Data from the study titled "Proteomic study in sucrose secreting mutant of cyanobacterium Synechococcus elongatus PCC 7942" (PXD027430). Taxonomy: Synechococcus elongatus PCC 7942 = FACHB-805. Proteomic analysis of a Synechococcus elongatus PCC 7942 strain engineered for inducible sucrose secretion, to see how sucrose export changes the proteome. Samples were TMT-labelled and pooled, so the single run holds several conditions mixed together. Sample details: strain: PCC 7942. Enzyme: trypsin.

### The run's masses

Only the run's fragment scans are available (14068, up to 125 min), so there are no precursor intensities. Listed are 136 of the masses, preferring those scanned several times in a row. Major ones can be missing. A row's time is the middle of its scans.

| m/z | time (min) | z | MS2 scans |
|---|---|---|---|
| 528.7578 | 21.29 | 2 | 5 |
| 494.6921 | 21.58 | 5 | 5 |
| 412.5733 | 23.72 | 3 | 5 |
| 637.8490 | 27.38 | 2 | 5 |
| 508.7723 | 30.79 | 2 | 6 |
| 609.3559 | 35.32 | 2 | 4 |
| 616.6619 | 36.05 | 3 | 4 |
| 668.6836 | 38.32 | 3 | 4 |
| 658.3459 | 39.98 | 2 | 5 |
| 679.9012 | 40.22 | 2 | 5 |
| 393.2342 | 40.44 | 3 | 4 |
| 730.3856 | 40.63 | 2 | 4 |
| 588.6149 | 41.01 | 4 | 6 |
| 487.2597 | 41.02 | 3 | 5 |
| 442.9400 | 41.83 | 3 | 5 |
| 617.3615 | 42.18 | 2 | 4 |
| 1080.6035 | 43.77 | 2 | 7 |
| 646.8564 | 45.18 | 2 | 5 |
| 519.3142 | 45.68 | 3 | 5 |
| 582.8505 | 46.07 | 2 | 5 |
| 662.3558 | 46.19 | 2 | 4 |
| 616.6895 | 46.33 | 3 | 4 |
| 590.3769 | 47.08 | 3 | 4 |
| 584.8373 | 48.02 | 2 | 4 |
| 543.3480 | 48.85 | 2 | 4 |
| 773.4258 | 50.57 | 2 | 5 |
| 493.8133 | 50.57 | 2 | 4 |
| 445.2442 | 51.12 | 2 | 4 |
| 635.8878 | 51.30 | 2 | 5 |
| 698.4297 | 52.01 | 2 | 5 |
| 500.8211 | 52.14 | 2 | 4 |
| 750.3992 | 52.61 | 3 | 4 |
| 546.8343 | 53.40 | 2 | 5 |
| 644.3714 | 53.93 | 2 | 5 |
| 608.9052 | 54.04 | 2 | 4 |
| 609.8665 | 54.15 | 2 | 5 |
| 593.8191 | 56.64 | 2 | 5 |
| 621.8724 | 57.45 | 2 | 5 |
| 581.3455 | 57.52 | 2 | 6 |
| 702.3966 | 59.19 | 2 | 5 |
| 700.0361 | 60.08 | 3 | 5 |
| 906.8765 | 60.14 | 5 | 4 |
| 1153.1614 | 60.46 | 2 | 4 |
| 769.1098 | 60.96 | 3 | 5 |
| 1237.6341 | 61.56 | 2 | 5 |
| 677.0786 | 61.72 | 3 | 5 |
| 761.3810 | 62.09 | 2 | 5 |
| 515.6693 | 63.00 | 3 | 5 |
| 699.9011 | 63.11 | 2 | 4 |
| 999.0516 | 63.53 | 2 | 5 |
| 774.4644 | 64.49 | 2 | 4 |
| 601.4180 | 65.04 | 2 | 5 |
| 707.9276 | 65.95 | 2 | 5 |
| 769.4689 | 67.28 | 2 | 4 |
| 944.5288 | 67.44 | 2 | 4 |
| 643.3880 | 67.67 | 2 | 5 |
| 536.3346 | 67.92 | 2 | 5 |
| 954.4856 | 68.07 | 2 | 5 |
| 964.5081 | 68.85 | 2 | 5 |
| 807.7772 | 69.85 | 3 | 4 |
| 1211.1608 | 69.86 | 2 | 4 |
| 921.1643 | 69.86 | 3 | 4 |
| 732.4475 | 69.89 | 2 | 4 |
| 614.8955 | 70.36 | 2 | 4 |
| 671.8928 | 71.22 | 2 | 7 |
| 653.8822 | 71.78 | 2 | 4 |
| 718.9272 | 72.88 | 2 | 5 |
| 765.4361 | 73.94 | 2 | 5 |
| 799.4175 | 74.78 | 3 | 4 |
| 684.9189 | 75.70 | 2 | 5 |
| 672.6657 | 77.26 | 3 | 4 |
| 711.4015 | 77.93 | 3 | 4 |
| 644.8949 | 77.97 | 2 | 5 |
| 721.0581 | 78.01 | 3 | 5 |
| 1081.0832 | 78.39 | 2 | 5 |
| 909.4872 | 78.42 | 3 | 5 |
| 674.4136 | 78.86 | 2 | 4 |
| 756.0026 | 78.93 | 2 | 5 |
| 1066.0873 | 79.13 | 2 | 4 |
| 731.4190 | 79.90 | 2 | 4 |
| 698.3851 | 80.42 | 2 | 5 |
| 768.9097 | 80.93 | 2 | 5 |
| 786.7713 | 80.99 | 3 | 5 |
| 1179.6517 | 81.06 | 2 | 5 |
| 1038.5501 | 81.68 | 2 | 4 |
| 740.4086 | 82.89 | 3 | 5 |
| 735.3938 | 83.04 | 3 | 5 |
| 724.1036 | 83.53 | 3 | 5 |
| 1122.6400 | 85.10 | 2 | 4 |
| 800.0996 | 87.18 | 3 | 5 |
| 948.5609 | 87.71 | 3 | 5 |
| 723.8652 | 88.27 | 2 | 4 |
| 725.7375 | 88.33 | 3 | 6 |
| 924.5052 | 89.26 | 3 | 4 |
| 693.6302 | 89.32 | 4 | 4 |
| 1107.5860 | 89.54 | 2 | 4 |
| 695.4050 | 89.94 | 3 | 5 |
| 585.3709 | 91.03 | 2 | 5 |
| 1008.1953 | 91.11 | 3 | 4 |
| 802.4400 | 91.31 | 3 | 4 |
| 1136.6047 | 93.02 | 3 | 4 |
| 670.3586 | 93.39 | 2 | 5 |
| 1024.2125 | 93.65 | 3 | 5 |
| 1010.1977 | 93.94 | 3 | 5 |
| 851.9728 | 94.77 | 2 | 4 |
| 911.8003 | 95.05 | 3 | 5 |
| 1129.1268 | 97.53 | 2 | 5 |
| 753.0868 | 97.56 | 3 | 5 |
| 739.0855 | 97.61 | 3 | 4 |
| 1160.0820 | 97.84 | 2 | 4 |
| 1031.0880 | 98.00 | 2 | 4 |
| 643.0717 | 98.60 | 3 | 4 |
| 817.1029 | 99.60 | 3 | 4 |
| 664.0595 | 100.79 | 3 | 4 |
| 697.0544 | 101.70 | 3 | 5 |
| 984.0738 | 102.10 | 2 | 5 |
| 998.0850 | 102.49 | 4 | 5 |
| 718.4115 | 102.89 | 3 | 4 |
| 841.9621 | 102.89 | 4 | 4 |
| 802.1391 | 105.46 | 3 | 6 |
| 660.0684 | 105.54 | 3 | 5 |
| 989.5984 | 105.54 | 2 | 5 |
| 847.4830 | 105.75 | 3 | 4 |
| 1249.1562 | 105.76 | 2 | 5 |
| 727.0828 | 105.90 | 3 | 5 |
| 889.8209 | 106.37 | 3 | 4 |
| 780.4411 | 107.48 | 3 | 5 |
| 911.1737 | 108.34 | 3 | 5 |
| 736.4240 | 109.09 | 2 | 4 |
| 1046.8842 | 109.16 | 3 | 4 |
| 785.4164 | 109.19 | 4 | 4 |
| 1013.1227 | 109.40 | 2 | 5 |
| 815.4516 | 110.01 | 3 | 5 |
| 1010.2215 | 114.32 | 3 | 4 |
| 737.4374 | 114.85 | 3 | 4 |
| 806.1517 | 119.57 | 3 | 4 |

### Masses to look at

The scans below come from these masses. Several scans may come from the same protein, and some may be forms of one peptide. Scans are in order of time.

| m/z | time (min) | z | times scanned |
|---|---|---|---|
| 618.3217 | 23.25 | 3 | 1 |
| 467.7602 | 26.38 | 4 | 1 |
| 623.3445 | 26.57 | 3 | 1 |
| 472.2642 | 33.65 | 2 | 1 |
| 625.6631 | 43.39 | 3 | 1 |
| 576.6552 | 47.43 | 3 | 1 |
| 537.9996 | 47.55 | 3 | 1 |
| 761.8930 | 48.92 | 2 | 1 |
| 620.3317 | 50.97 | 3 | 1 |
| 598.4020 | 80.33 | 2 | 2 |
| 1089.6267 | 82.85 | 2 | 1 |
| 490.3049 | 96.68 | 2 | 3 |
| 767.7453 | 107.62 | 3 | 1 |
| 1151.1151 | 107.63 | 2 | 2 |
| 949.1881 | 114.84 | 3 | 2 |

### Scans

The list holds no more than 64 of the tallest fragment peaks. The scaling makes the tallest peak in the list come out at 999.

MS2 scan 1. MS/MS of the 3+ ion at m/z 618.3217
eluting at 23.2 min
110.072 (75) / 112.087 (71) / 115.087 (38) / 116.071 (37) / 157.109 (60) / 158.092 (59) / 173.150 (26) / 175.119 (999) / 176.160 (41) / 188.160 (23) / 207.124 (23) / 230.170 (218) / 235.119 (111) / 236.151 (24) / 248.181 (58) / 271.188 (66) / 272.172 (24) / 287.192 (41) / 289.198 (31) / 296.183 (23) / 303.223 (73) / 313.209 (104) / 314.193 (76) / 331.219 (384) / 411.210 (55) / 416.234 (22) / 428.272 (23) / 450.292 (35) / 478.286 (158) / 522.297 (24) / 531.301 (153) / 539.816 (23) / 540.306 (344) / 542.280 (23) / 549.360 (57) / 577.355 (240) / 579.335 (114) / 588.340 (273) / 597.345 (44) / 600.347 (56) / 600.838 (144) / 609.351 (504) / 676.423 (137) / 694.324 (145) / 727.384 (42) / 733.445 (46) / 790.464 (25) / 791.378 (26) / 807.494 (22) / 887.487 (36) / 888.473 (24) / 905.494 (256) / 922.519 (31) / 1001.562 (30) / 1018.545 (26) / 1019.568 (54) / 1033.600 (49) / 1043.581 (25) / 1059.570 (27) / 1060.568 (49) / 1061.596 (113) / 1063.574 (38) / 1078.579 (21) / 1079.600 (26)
Best candidate: [TMT6plex]-GEYDPHVVPSDRPR
Probability: 99%
Assignments: 175.119 y1+ +R, 272.172 y2+ +P, 428.272 y3+ +R, 727.384 y6+ +PSD, 287.192 b1+ +[TMT6plex]-G, 416.234 b2+ +E, 694.324 b4+ +YD, 791.378 b5+ +P, 157.109 y1-H2O+, 158.092 y1-NH3+, 110.072 Imm-H, 112.087 Imm-R-NH3, 230.170 cleaved tag
Further peaks fit a co-eluting peptide: [TMT6plex]-TFVVGGDRR [z=2] - 331.219 y2+, 478.286 b2+, 577.355 b3+, 676.423 b4+, 733.445 b5+, 790.464 b6+, 905.494 b7+, 1061.596 b8+

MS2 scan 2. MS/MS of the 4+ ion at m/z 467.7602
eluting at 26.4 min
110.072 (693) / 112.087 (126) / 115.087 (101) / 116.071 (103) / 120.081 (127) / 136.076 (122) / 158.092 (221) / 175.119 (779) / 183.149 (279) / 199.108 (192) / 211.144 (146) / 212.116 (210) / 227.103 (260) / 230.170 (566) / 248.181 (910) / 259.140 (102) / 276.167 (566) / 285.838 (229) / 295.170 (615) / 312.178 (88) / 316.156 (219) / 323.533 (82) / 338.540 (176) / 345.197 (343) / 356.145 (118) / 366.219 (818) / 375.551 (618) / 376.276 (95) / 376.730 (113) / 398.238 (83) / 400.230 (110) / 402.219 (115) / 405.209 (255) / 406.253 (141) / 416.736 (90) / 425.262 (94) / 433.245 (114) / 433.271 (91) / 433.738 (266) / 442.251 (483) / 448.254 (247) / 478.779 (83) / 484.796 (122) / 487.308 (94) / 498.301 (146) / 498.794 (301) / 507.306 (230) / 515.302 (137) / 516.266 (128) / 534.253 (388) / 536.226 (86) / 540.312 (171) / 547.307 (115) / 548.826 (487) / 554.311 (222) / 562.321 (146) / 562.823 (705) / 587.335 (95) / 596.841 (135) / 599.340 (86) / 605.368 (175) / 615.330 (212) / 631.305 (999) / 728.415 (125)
Best candidate: [TMT6plex]-DRRPEIQIPEETR
Probability: 99%
Assignments: 175.119 y1+ +R, 276.167 y2+ +T, 405.209 y3+ +E, 534.253 y4+ +E, 631.305 y5+ +P, 316.156 y5++, 345.197 b1+ +[TMT6plex]-D, 442.251 b5++, 295.170 b5+++, 498.794 b6++ +I, 562.823 b7++ +Q, 375.551 b7+++, 158.092 y1-NH3+, 259.140 y2-NH3+, 433.245 b5-H2O++, 433.738 b5-NH3++, 554.311 b7-NH3++, 183.149 internal IP-CO, 199.108 internal PE-CO, 211.144 internal IP, 227.103 internal PE, 356.145 internal PEE, 112.087 Imm-R-NH3, 230.170 cleaved tag
Further peaks fit a co-eluting peptide: [TMT6plex]-DNGVLLHIHR [z=3] - 312.178 y2+, 425.262 y3+, 516.266 b3+, 562.321 y4+, 615.330 b4+, 728.415 b5+

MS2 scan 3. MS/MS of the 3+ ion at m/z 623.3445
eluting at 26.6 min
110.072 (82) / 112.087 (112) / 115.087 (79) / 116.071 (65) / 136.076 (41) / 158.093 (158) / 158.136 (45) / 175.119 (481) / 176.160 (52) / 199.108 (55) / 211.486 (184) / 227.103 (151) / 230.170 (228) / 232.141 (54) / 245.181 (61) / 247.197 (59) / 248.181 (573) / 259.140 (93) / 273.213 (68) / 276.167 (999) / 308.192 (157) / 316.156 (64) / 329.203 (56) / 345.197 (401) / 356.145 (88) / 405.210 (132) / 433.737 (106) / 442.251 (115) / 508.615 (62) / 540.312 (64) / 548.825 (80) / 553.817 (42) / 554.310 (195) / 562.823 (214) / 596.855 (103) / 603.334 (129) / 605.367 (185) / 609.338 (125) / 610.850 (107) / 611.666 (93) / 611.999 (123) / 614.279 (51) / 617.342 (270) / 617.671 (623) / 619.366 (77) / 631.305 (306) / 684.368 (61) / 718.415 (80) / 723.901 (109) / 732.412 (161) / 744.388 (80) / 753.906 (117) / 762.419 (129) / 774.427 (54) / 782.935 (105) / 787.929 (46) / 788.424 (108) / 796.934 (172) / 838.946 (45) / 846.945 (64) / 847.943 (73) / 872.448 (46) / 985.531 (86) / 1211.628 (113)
Same neutral mass as scan 2, at another charge and at about the same time. The peaks in common include scan 2's b1+, b5++, b7++, y1+, y2+, y3+, y5+ and y5++.
Best candidate: [TMT6plex]-DRRPEIQIPEETR
Probability: 99%
Assignments: 175.119 y1+ +R, 276.167 y2+ +T, 405.210 y3+ +E, 631.305 y5+ +PE, 316.156 y5++, 744.388 y6+ +I, 872.448 y7+ +Q, 985.531 y8+ +I, 1211.628 y10+ +PE, 684.368 y11++ +R, 762.419 y12++ +R, 508.615 y12+++, 345.197 b1+ +[TMT6plex]-D, 329.203 b3++ +RR, 442.251 b5++ +PE, 562.823 b7++ +IQ, 619.366 b8++ +I, 732.412 b10++ +PE, 796.934 b11++ +E, 158.093 y1-NH3+, 259.140 y2-NH3+, 614.279 y5-NH3+, 753.906 y12-NH3++, 433.737 b5-NH3++, 553.817 b7-H2O++, 554.310 b7-NH3++, 610.850 b8-NH3++, 723.901 b10-NH3++, 787.929 b11-H2O++, 788.424 b11-NH3++, 838.946 b12-NH3++, 617.342 parent-H2O+++, 617.671 parent-NH3+++, 199.108 internal PE-CO, 227.103 internal PE, 356.145 internal PEE, 112.087 Imm-R-NH3, 230.170 cleaved tag

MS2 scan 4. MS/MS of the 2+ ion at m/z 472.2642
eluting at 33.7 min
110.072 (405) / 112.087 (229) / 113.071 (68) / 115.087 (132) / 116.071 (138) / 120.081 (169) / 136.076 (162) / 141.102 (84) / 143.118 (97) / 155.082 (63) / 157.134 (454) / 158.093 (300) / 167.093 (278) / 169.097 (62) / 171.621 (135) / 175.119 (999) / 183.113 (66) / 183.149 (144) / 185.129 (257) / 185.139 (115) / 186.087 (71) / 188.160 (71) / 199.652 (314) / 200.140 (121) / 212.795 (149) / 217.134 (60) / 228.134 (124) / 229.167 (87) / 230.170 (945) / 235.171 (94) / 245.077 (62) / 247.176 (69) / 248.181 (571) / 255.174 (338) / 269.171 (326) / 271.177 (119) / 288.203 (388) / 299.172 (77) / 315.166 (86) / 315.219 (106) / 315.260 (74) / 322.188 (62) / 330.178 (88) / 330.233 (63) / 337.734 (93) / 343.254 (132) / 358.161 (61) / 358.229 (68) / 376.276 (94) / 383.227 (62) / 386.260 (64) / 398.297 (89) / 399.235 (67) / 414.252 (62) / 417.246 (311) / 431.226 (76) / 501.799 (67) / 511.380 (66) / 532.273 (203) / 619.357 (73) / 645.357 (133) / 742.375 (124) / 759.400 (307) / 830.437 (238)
Best candidate: no reliable match

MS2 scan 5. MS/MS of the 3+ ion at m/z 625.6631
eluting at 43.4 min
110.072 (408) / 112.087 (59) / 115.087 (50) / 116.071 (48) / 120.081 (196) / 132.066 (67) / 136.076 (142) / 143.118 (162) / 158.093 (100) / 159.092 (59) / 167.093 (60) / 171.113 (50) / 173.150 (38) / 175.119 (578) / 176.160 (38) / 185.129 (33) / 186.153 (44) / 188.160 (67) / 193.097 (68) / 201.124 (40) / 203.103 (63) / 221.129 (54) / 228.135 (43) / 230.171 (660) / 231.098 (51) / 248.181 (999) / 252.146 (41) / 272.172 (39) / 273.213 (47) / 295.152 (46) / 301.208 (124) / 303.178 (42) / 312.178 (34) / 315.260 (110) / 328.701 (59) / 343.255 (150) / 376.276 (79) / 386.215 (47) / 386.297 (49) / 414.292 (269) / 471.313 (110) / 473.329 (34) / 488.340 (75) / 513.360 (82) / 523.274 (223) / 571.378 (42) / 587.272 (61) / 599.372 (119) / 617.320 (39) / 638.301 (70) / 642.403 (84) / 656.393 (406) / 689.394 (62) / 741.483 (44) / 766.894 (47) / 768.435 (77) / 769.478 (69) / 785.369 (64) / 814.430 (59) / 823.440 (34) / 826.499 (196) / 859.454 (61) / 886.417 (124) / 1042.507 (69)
Best candidate: [TMT6plex]-AIGQGLGVTFDHM[Oxidation]QR
Probability: 98%
Assignments: 175.119 y1+ +R, 303.178 y2+ +Q, 587.272 y4+ +HM[Oxidation], 301.208 b1+ +[TMT6plex]-A, 414.292 b2+ +I, 471.313 b3+ +G, 599.372 b4+ +Q, 656.393 b5+ +G, 769.478 b6+ +L, 826.499 b7+ +G, 158.093 y1-NH3+, 386.215 y3-CH4SO+, 523.274 y4-CH4SO+, 638.301 y5-CH4SO+, 785.369 y6-CH4SO+, 886.417 y7-CH4SO+, 1042.507 y9-CH4SO+, 273.213 a1+, 386.297 a2+, 571.378 a4+, 741.483 a6+, 228.135 internal GLG, 110.072 Imm-H, 112.087 Imm-R-NH3, 120.081 Imm-F, 230.171 cleaved tag

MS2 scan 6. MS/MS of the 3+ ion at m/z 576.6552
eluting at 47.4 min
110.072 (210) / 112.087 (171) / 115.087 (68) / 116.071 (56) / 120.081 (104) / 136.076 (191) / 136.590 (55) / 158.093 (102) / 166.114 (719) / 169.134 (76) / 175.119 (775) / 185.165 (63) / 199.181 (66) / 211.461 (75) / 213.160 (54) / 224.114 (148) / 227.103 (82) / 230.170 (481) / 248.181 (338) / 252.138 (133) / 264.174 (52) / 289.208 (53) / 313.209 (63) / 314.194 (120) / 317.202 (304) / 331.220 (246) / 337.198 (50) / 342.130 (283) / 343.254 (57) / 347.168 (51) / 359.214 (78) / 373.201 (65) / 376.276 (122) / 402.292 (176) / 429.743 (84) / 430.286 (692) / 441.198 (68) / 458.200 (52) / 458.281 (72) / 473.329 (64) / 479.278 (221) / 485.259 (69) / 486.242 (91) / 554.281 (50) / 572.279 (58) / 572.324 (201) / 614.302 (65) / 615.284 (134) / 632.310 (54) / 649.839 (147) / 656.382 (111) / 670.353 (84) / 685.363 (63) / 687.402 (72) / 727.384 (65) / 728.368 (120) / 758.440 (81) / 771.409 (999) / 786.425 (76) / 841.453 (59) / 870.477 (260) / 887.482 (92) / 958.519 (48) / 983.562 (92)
Best candidate: [TMT6plex]-SIPEDVLIEGDRR
Probability: 99%
Assignments: 175.119 y1+ +R, 331.220 y2+ +R, 166.114 y2++, 252.138 y4++ +GD, 632.310 y5+ +E, 373.201 y6++ +I, 429.743 y7++ +L, 479.278 y8++ +V, 649.839 y11++ +PED, 317.202 b1+ +[TMT6plex]-S, 430.286 b2+ +I, 656.382 b4+ +PE, 771.409 b5+ +D, 870.477 b6+ +V, 983.562 b7+ +L, 158.093 y1-NH3+, 313.209 y2-H2O+, 314.194 y2-NH3+, 485.259 y4-H2O+, 486.242 y4-NH3+, 614.302 y5-H2O+, 615.284 y5-NH3+, 727.384 y6-H2O+, 728.368 y6-NH3+, 841.453 y7-NH3+, 289.208 a1+, 402.292 a2+, 185.165 internal VL-CO, 213.160 internal VL, 227.103 internal PE, 342.130 internal PED, 441.198 internal PEDV, 458.200 internal EGDR, 554.281 internal PEDVL, 112.087 Imm-R-NH3, 230.170 cleaved tag

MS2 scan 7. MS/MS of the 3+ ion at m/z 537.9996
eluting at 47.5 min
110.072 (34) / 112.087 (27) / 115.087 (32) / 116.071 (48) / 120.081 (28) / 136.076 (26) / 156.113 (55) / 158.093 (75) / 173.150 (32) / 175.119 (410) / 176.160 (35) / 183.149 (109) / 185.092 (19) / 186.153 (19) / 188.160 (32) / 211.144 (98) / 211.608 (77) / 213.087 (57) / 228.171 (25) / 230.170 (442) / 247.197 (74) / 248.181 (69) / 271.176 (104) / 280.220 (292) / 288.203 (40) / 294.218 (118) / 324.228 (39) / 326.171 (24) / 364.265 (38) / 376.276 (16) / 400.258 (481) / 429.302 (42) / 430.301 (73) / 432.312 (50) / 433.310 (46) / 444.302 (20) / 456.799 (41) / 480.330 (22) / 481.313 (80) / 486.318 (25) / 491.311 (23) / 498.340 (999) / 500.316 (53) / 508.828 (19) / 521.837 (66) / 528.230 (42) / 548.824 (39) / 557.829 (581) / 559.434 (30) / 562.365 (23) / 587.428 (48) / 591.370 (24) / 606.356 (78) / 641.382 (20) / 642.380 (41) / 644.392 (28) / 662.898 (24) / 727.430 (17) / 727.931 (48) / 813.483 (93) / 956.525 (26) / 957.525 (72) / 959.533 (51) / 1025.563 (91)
Best candidate: [TMT6plex]-K[TMT6plex]PDLSDPILR
Probability: 99%
Assignments: 175.119 y1+ +R, 288.203 y2+ +L, 498.340 y4+ +PI, 813.483 y7+ +LSD, 1025.563 y9+ +PD, 587.428 b1+ +[TMT6plex]-K[TMT6plex], 294.218 b1++, 400.258 b3++ +PD, 456.799 b4++ +L, 500.316 b5++ +S, 557.829 b6++ +D, 606.356 b7++ +P, 662.898 b8++ +I, 158.093 y1-NH3+, 271.176 y2-NH3+, 480.330 y4-H2O+, 481.313 y4-NH3+, 491.311 b5-H2O++, 548.824 b6-H2O++, 559.434 a1+, 183.149 internal PI-CO, 185.092 internal PD-CO, 211.144 internal PI, 213.087 internal PD, 324.228 internal PIL, 326.171 internal PDL, 528.230 internal PDLSD, 112.087 Imm-R-NH3, 230.170 cleaved tag

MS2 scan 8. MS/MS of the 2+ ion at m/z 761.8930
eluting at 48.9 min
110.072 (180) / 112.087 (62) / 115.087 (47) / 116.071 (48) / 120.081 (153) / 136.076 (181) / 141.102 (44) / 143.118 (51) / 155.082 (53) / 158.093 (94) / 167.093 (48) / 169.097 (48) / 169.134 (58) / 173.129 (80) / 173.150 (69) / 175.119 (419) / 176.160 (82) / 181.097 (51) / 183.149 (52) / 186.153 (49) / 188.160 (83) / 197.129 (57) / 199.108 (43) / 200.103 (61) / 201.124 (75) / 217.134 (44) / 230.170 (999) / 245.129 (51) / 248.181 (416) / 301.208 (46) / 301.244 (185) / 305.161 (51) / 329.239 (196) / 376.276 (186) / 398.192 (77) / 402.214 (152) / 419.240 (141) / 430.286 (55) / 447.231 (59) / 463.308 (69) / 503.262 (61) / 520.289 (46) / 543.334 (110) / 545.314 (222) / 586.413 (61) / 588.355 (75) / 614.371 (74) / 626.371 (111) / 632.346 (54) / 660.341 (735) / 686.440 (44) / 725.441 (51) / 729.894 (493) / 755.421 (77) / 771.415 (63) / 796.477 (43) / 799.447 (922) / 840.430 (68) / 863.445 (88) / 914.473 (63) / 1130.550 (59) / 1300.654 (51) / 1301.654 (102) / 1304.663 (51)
Best candidate: [TMT6plex]-VTDDPM[Oxidation]VTPFR
Probability: 99%
Assignments: 175.119 y1+ +R, 419.240 y3+ +PF, 520.289 y4+ +T, 863.445 y7+ +PM[Oxidation]V, 329.239 b1+ +[TMT6plex]-V, 430.286 b2+ +T, 545.314 b3+ +D, 660.341 b4+ +D, 158.093 y1-NH3+, 305.161 y2-NH3+, 402.214 y3-NH3+, 503.262 y4-NH3+, 799.447 y7-CH4SO+, 914.473 y8-CH4SO+, 1130.550 y10-CH4SO+, 840.430 b6-CH4SO+, 301.244 a1+, 632.346 a4+, 729.894 parent-CH4SO++, 112.087 Imm-R-NH3, 120.081 Imm-F, 230.170 cleaved tag

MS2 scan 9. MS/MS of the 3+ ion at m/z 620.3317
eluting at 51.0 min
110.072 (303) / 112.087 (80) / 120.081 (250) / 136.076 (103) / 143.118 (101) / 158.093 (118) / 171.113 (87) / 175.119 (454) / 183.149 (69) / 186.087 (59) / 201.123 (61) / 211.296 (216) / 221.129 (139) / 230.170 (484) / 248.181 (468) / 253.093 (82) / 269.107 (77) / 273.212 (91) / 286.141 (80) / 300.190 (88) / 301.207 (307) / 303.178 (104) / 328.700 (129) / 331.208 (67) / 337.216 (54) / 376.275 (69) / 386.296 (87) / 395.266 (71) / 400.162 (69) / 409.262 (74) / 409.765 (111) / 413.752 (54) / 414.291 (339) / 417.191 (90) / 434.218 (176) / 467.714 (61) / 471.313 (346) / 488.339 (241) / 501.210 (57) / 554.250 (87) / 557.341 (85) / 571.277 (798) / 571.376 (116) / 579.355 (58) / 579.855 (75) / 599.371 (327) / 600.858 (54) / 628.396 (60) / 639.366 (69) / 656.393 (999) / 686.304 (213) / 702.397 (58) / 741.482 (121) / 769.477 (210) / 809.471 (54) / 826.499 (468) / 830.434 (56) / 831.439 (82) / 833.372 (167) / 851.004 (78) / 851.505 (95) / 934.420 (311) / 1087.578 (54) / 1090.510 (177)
Against scan 5, this peptide measures about 15.99 Da lighter. Recurring here: scan 5's b2+, b3+, b4+, b5+, b6+, b7+, y1+ and y2+. Moved by the same mass: scan 5's y4+ to 571.277.
Best candidate: [TMT6plex]-AIGQGLGVTFDHMQR
Probability: 99%
Assignments: 175.119 y1+ +R, 303.178 y2+ +Q, 434.218 y3+ +M, 571.277 y4+ +H, 286.141 y4++, 686.304 y5+ +D, 833.372 y6+ +F, 417.191 y6++, 934.420 y7+ +T, 467.714 y7++, 1090.510 y9+ +GV, 301.207 b1+ +[TMT6plex]-A, 414.291 b2+ +I, 471.313 b3+ +G, 599.371 b4+ +Q, 656.393 b5+ +G, 769.477 b6+ +L, 826.499 b7+ +G, 158.093 y1-NH3+, 554.250 y4-NH3+, 639.366 b5-NH3+, 809.471 b7-NH3+, 273.212 a1+, 386.296 a2+, 571.376 a4+, 628.396 a5+, 741.482 a6+, 143.118 internal IG-CO, 171.113 internal IG, 186.087 internal GQ, 201.123 internal VT, 253.093 internal DH, 269.107 internal HM, 400.162 internal FDH, 501.210 internal TFDH, 110.072 Imm-H, 112.087 Imm-R-NH3, 120.081 Imm-F, 230.170 cleaved tag

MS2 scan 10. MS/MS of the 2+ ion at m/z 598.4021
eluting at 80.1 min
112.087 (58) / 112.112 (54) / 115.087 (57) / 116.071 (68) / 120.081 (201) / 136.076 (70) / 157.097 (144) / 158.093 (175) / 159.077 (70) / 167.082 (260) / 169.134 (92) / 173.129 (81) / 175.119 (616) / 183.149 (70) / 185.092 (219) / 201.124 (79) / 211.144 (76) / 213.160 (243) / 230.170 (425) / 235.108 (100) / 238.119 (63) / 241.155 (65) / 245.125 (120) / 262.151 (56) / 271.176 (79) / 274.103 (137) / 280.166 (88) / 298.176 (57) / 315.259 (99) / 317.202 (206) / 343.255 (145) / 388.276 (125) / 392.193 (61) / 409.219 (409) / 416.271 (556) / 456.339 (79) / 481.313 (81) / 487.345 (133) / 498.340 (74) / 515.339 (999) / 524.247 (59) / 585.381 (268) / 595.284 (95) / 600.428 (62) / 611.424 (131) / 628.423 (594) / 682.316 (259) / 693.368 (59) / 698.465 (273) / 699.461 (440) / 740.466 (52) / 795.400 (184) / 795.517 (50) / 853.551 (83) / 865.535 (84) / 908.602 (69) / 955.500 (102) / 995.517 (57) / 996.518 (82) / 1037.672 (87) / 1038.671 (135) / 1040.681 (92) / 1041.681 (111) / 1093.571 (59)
Best candidate: [TMT6plex]-LLELPIIR
Probability: 99%
Assignments: 175.119 y1+ +R, 498.340 y4+ +PII, 611.424 y5+ +L, 740.466 y6+ +E, 853.551 y7+ +L, 343.255 b1+ +[TMT6plex]-L, 456.339 b2+ +L, 585.381 b3+ +E, 698.465 b4+ +L, 795.517 b5+ +P, 908.602 b6+ +I, 158.093 y1-NH3+, 271.176 y2-NH3+, 481.313 y4-NH3+, 315.259 a1+, 112.087 Imm-R-NH3, 230.170 cleaved tag
Further peaks fit a co-eluting peptide: [TMT6plex]-SVVIAPSILSADFSR [z=3] - 262.151 y2+, 409.219 y3+, 416.271 b2+, 515.339 b3+, 524.247 y4+, 595.284 y5+, 628.423 b4+, 682.316 y6+, 699.461 b5+, 795.400 y7+, 995.517 y9+

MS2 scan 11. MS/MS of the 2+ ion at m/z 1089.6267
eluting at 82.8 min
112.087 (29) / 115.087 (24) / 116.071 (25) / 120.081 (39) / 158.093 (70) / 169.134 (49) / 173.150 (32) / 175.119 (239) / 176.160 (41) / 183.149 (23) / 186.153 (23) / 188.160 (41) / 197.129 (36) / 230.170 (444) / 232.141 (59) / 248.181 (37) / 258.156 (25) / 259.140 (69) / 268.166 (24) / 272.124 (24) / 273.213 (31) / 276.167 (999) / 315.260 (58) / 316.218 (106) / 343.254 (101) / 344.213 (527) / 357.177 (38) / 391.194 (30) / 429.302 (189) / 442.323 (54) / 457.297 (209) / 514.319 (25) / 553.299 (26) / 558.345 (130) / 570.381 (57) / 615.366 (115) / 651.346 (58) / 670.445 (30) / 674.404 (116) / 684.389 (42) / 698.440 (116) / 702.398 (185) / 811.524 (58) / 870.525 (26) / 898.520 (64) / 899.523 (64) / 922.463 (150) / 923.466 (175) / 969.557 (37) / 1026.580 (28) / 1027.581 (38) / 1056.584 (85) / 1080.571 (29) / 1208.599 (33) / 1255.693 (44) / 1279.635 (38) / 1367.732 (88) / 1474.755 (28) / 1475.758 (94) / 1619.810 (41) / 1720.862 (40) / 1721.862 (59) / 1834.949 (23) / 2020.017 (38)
Best candidate: [TMT6plex]-IVQQIPVDQPIIFAPDR
Probability: 90%
Assignments: 175.119 y1+ +R, 1056.584 y9+, 1367.732 y12+ +PVD, 343.254 b1+ +[TMT6plex]-I, 442.323 b2+ +V, 570.381 b3+ +Q, 698.440 b4+ +Q, 811.524 b5+ +I, 158.093 y1-NH3+, 315.260 a1+, 670.445 a4+, 112.087 Imm-R-NH3, 120.081 Imm-F, 230.170 cleaved tag
Further peaks fit a co-eluting peptide: [TMT6plex]-NITGSPVAGLDAAELFDTR [z=2] - 276.167 y2+, 391.194 y3+, 457.297 b2+, 558.345 b3+, 615.366 b4+, 651.346 y5+, 702.398 b5+, 898.520 b7+, 922.463 y8+, 969.557 b8+, 1026.580 b9+, 1474.755 y14+

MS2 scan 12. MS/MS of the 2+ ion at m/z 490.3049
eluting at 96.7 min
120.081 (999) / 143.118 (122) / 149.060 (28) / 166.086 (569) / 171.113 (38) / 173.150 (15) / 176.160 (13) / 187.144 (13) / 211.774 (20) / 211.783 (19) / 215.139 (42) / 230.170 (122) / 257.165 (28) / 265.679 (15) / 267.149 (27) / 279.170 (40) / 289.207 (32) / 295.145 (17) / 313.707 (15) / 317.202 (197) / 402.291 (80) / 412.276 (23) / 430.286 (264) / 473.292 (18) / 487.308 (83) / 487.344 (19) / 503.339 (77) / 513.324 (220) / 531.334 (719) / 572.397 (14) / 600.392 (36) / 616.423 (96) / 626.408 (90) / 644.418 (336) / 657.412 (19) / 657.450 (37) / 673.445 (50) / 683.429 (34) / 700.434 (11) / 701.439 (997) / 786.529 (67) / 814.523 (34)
Best candidate: [TMT6plex]-SLTLGLF
Probability: 99%
Assignments: 166.086 y1+ +F, 279.170 y2+ +L, 317.202 b1+ +[TMT6plex]-S, 430.286 b2+ +L, 531.334 b3+ +T, 644.418 b4+ +L, 701.439 b5+ +G, 814.523 b6+ +L, 412.276 b2-H2O+, 513.324 b3-H2O+, 626.408 b4-H2O+, 683.429 b5-H2O+, 289.207 a1+, 402.291 a2+, 503.339 a3+, 616.423 a4+, 673.445 a5+, 786.529 a6+, 143.118 internal LG-CO, 171.113 internal LG, 187.144 internal LT-CO, 215.139 internal LT, 120.081 Imm-F, 230.170 cleaved tag

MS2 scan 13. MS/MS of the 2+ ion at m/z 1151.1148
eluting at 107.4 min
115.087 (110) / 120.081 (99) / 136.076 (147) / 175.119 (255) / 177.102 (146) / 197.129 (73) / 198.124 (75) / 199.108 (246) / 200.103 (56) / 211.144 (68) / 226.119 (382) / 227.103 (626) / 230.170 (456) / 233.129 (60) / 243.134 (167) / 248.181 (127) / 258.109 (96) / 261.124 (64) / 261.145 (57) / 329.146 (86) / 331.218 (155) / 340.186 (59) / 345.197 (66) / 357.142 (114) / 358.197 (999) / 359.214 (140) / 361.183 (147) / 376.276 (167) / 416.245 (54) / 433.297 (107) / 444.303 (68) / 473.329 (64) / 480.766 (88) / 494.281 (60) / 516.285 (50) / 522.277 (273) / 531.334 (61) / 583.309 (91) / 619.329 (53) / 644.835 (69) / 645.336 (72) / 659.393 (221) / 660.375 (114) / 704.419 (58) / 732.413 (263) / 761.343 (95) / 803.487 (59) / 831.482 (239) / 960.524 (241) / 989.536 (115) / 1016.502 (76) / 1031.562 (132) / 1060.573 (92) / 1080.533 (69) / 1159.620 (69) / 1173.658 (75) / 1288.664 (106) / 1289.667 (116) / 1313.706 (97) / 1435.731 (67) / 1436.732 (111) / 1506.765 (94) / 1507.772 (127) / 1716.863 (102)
Best candidate: [TMT6plex]-EYPLVEAQEFAIVPQPEI
Probability: 99%
Assignments: 261.145 y2+ +EI, 358.197 y3+ +P, 583.309 y5+ +PQ, 359.214 b1+ +[TMT6plex]-E, 522.277 b2+ +Y, 619.329 b3+ +P, 732.413 b4+ +L, 831.482 b5+ +V, 960.524 b6+ +E, 1031.562 b7+ +A, 1159.620 b8+ +Q, 1288.664 b9+ +E, 1435.731 b10+ +F, 1506.765 b11+ +A, 243.134 y2-H2O+, 340.186 y3-H2O+, 331.218 a1+, 494.281 a2+, 704.419 a4+, 803.487 a5+, 329.146 internal EAQ, 120.081 Imm-F, 136.076 Imm-Y, 230.170 cleaved tag, 1289.667 b9+ isotope, 1436.732 b10+ isotope, 1507.772 b11+ isotope

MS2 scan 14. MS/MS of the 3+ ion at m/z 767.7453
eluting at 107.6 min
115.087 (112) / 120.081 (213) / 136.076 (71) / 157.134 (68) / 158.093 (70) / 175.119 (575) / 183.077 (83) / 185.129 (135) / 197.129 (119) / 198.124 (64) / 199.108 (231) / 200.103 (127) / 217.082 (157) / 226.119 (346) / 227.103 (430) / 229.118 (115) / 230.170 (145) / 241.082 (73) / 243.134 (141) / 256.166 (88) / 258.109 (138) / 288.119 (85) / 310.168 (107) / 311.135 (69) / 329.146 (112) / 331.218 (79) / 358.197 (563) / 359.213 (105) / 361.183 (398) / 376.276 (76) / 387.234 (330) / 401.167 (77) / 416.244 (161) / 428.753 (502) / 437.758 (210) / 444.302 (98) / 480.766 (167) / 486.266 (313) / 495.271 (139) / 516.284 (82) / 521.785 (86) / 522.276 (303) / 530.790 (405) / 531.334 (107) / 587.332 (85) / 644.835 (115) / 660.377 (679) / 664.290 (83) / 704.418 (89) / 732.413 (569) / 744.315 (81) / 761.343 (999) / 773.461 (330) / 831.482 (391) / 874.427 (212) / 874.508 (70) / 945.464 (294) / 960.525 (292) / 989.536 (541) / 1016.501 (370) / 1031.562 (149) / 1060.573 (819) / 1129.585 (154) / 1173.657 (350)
The same neutral mass as scan 13, in a different charge state and at about the same time. Recurring here: that scan's b1+, b2+, b4+, b5+, b6+, b7+ and y3+.
Best candidate: [TMT6plex]-EYPLVEAQEFAIVPQPEI
Probability: 90%
Assignments: 358.197 y3+ +PEI, 359.213 b1+ +[TMT6plex]-E, 522.276 b2+ +Y, 732.413 b4+ +PL, 831.482 b5+ +V, 960.525 b6+ +E, 1031.562 b7+ +A, 243.134 y2-H2O+, 331.218 a1+, 704.418 a4+, 120.081 Imm-F, 136.076 Imm-Y, 230.170 cleaved tag
Further peaks fit a co-eluting peptide: [TMT6plex]-TLSELTDALIAALPSTDADR [z=3] - 175.119 y1+, 361.183 y3+, 444.302 b2+, 531.334 b3+, 660.377 b4+, 664.290 y6+, 761.343 y7+, 773.461 b5+, 874.427 y8+, 874.508 b6+, 945.464 y9+, 989.536 b7+, 1016.501 y10+, 1060.573 b8+, 1129.585 y11+, 1173.657 b9+

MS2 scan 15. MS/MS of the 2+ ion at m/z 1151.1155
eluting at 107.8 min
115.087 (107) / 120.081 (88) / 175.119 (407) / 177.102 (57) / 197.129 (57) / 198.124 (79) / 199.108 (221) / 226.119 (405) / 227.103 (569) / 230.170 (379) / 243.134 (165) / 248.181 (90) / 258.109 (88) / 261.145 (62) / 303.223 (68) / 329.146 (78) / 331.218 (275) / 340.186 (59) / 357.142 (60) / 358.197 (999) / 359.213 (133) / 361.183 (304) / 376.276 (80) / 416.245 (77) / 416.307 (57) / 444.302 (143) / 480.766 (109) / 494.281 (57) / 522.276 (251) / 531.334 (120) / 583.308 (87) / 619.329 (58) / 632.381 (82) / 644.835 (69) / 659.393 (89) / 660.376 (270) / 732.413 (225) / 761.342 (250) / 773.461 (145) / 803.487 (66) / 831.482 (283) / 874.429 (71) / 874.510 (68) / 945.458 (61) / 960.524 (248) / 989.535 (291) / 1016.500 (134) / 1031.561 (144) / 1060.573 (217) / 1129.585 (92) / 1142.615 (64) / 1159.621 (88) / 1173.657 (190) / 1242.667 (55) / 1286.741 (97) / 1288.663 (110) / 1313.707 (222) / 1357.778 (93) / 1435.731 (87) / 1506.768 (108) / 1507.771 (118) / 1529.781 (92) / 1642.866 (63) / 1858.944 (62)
The same precursor as scan 13 and at about the same time. Recurring here: that scan's b7+, b8+, b9+, b10+, b11+, y2+, y3+ and y5+.
Best candidate: [TMT6plex]-EYPLVEAQEFAIVPQPEI
Probability: 99%
Assignments: 261.145 y2+ +EI, 358.197 y3+ +P, 583.308 y5+ +PQ, 1142.615 y10+, 359.213 b1+ +[TMT6plex]-E, 522.276 b2+ +Y, 619.329 b3+ +P, 732.413 b4+ +L, 831.482 b5+ +V, 960.524 b6+ +E, 1031.561 b7+ +A, 1159.621 b8+ +Q, 1288.663 b9+ +E, 1435.731 b10+ +F, 1506.768 b11+ +A, 243.134 y2-H2O+, 340.186 y3-H2O+, 331.218 a1+, 494.281 a2+, 803.487 a5+, 329.146 internal EAQ, 120.081 Imm-F, 230.170 cleaved tag, 1507.771 b11+ isotope

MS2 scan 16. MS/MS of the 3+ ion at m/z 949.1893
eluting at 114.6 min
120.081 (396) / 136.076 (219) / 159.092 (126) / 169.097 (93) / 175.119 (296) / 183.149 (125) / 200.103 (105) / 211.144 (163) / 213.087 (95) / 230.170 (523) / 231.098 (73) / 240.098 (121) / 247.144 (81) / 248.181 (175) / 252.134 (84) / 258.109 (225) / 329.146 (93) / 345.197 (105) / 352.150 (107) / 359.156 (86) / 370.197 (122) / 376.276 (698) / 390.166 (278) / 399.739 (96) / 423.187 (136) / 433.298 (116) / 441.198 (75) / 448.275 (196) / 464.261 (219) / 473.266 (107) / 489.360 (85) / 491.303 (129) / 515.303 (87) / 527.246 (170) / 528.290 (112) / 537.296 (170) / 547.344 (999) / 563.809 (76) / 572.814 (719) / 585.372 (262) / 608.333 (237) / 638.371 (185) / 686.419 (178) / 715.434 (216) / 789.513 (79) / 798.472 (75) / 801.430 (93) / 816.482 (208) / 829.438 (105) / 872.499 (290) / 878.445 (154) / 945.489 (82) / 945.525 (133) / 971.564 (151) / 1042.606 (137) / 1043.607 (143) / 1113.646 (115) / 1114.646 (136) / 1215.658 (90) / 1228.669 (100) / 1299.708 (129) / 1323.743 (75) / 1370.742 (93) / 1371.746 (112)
Best candidate: [TMT6plex]-FAVPATEQAAFLAADAAVWTPLLSR
Probability: 99%
Assignments: 175.119 y1+ +R, 585.372 y5+, 686.419 y6+ +T, 872.499 y7+ +W, 971.564 y8+ +V, 1042.606 y9+ +A, 1113.646 y10+ +A, 1228.669 y11+ +D, 1299.708 y12+ +A, 1370.742 y13+ +A, 448.275 b2+ +[TMT6plex]-FA, 547.344 b3+ +V, 715.434 b5+ +PA, 816.482 b6+ +T, 945.525 b7+ +E, 1215.658 b10+ +QAA, 798.472 b6-H2O+, 258.109 internal AAD, 329.146 internal EQA, 359.156 internal TEQ, 527.246 internal PATEQ, 120.081 Imm-F, 159.092 Imm-W, 230.170 cleaved tag, 1043.607 y9+ isotope, 1114.646 y10+ isotope, 1371.746 y13+ isotope

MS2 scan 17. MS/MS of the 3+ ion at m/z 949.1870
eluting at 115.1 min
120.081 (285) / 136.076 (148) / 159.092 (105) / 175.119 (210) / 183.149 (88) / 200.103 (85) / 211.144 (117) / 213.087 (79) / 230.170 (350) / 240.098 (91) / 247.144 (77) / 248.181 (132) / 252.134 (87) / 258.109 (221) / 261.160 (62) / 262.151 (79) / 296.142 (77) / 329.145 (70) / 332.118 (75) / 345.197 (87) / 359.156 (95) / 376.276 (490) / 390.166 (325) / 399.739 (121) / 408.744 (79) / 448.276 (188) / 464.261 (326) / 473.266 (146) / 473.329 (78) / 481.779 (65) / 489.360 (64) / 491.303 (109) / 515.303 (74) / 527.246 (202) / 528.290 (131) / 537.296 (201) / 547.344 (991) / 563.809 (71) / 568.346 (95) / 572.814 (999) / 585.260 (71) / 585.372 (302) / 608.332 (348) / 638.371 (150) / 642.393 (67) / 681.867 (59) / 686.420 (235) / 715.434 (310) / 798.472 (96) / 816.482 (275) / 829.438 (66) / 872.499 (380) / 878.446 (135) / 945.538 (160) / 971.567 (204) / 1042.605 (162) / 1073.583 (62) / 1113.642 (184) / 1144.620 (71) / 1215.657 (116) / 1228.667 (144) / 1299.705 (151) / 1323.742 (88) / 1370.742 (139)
The same precursor as scan 16 and at about the same time. Shared peaks include that scan's y6+, y7+, y8+, y9+, y10+, y11+, y12+ and y13+.
Best candidate: [TMT6plex]-FAVPATEQAAFLAADAAVWTPLLSR
Probability: 99%
Assignments: 175.119 y1+ +R, 262.151 y2+ +S, 585.372 y5+ +PLL, 686.420 y6+ +T, 872.499 y7+ +W, 971.567 y8+ +V, 1042.605 y9+ +A, 1113.642 y10+ +A, 1228.667 y11+ +D, 1299.705 y12+ +A, 1370.742 y13+ +A, 448.276 b2+ +[TMT6plex]-FA, 547.344 b3+ +V, 715.434 b5+ +PA, 816.482 b6+ +T, 1073.583 b8+ +EQ, 1144.620 b9+ +A, 1215.657 b10+ +A, 568.346 y5-NH3+, 798.472 b6-H2O+, 183.149 internal PL-CO, 200.103 internal QA, 211.144 internal PL, 240.098 internal EQ-H2O, 258.109 internal EQ, 261.160 internal FL, 329.145 internal EQA, 359.156 internal TEQ, 527.246 internal PATEQ, 120.081 Imm-F, 159.092 Imm-W, 230.170 cleaved tag

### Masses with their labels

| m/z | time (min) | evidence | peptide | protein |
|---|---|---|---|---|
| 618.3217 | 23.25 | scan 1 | [TMT6plex]-GEYDPHVVPSDRPR | ndhI |
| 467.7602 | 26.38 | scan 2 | [TMT6plex]-DRRPEIQIPEETR | nadA |
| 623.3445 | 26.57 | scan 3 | [TMT6plex]-DRRPEIQIPEETR | nadA |
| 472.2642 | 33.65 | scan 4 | unknown | - |
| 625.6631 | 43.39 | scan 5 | [TMT6plex]-AIGQGLGVTFDHM[Oxidation]QR | ndhI |
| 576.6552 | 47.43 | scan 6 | [TMT6plex]-SIPEDVLIEGDRR | ABM domain-containing protein (Q31QY4) |
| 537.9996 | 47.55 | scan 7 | [TMT6plex]-K[TMT6plex]PDLSDPILR | petD |
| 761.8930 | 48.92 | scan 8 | [TMT6plex]-VTDDPM[Oxidation]VTPFR | ndhI |
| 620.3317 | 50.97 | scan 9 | [TMT6plex]-AIGQGLGVTFDHMQR | ndhI |
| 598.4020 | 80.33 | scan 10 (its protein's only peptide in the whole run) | [TMT6plex]-LLELPIIR | EcsC family protein (Q31P72) (rests on one peptide) |
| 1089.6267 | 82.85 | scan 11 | [TMT6plex]-IVQQIPVDQPIIFAPDR | nadA |
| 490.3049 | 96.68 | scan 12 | [TMT6plex]-SLTLGLF | petD |
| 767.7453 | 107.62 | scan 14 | [TMT6plex]-EYPLVEAQEFAIVPQPEI | ABM domain-containing protein (Q31QY4) |
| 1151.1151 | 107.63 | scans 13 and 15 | [TMT6plex]-EYPLVEAQEFAIVPQPEI | ABM domain-containing protein (Q31QY4) |
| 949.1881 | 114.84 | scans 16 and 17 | [TMT6plex]-FAVPATEQAAFLAADAAVWTPLLSR | ABM domain-containing protein (Q31QY4) |

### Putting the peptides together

- Scans 1, 5, 8 and 9: 3 peptides of NAD(P)H-quinone oxidoreductase subunit I (ndhI, Q31NJ5). These scans cover residues 21-35, 149-159 and 167-180 of its 202 residues.
- Scans 2, 3 and 11: 2 peptides of Quinolinate synthase (nadA, Q9L790). These scans cover residues 145-161 and 293-305 of its 320 residues.
- Scans 6, 13, 14, 15, 16 and 17: 3 peptides of ABM domain-containing protein (Synpcc7942_0503, Q31QY4). These scans cover residues 8-32, 65-77 and 85-102 of its 102 residues.
- Scans 7 and 12: 2 peptides of Cytochrome b6-f complex subunit 4 (petD, Q54710). These scans cover residues 6-15 and 154-160 of its 160 residues.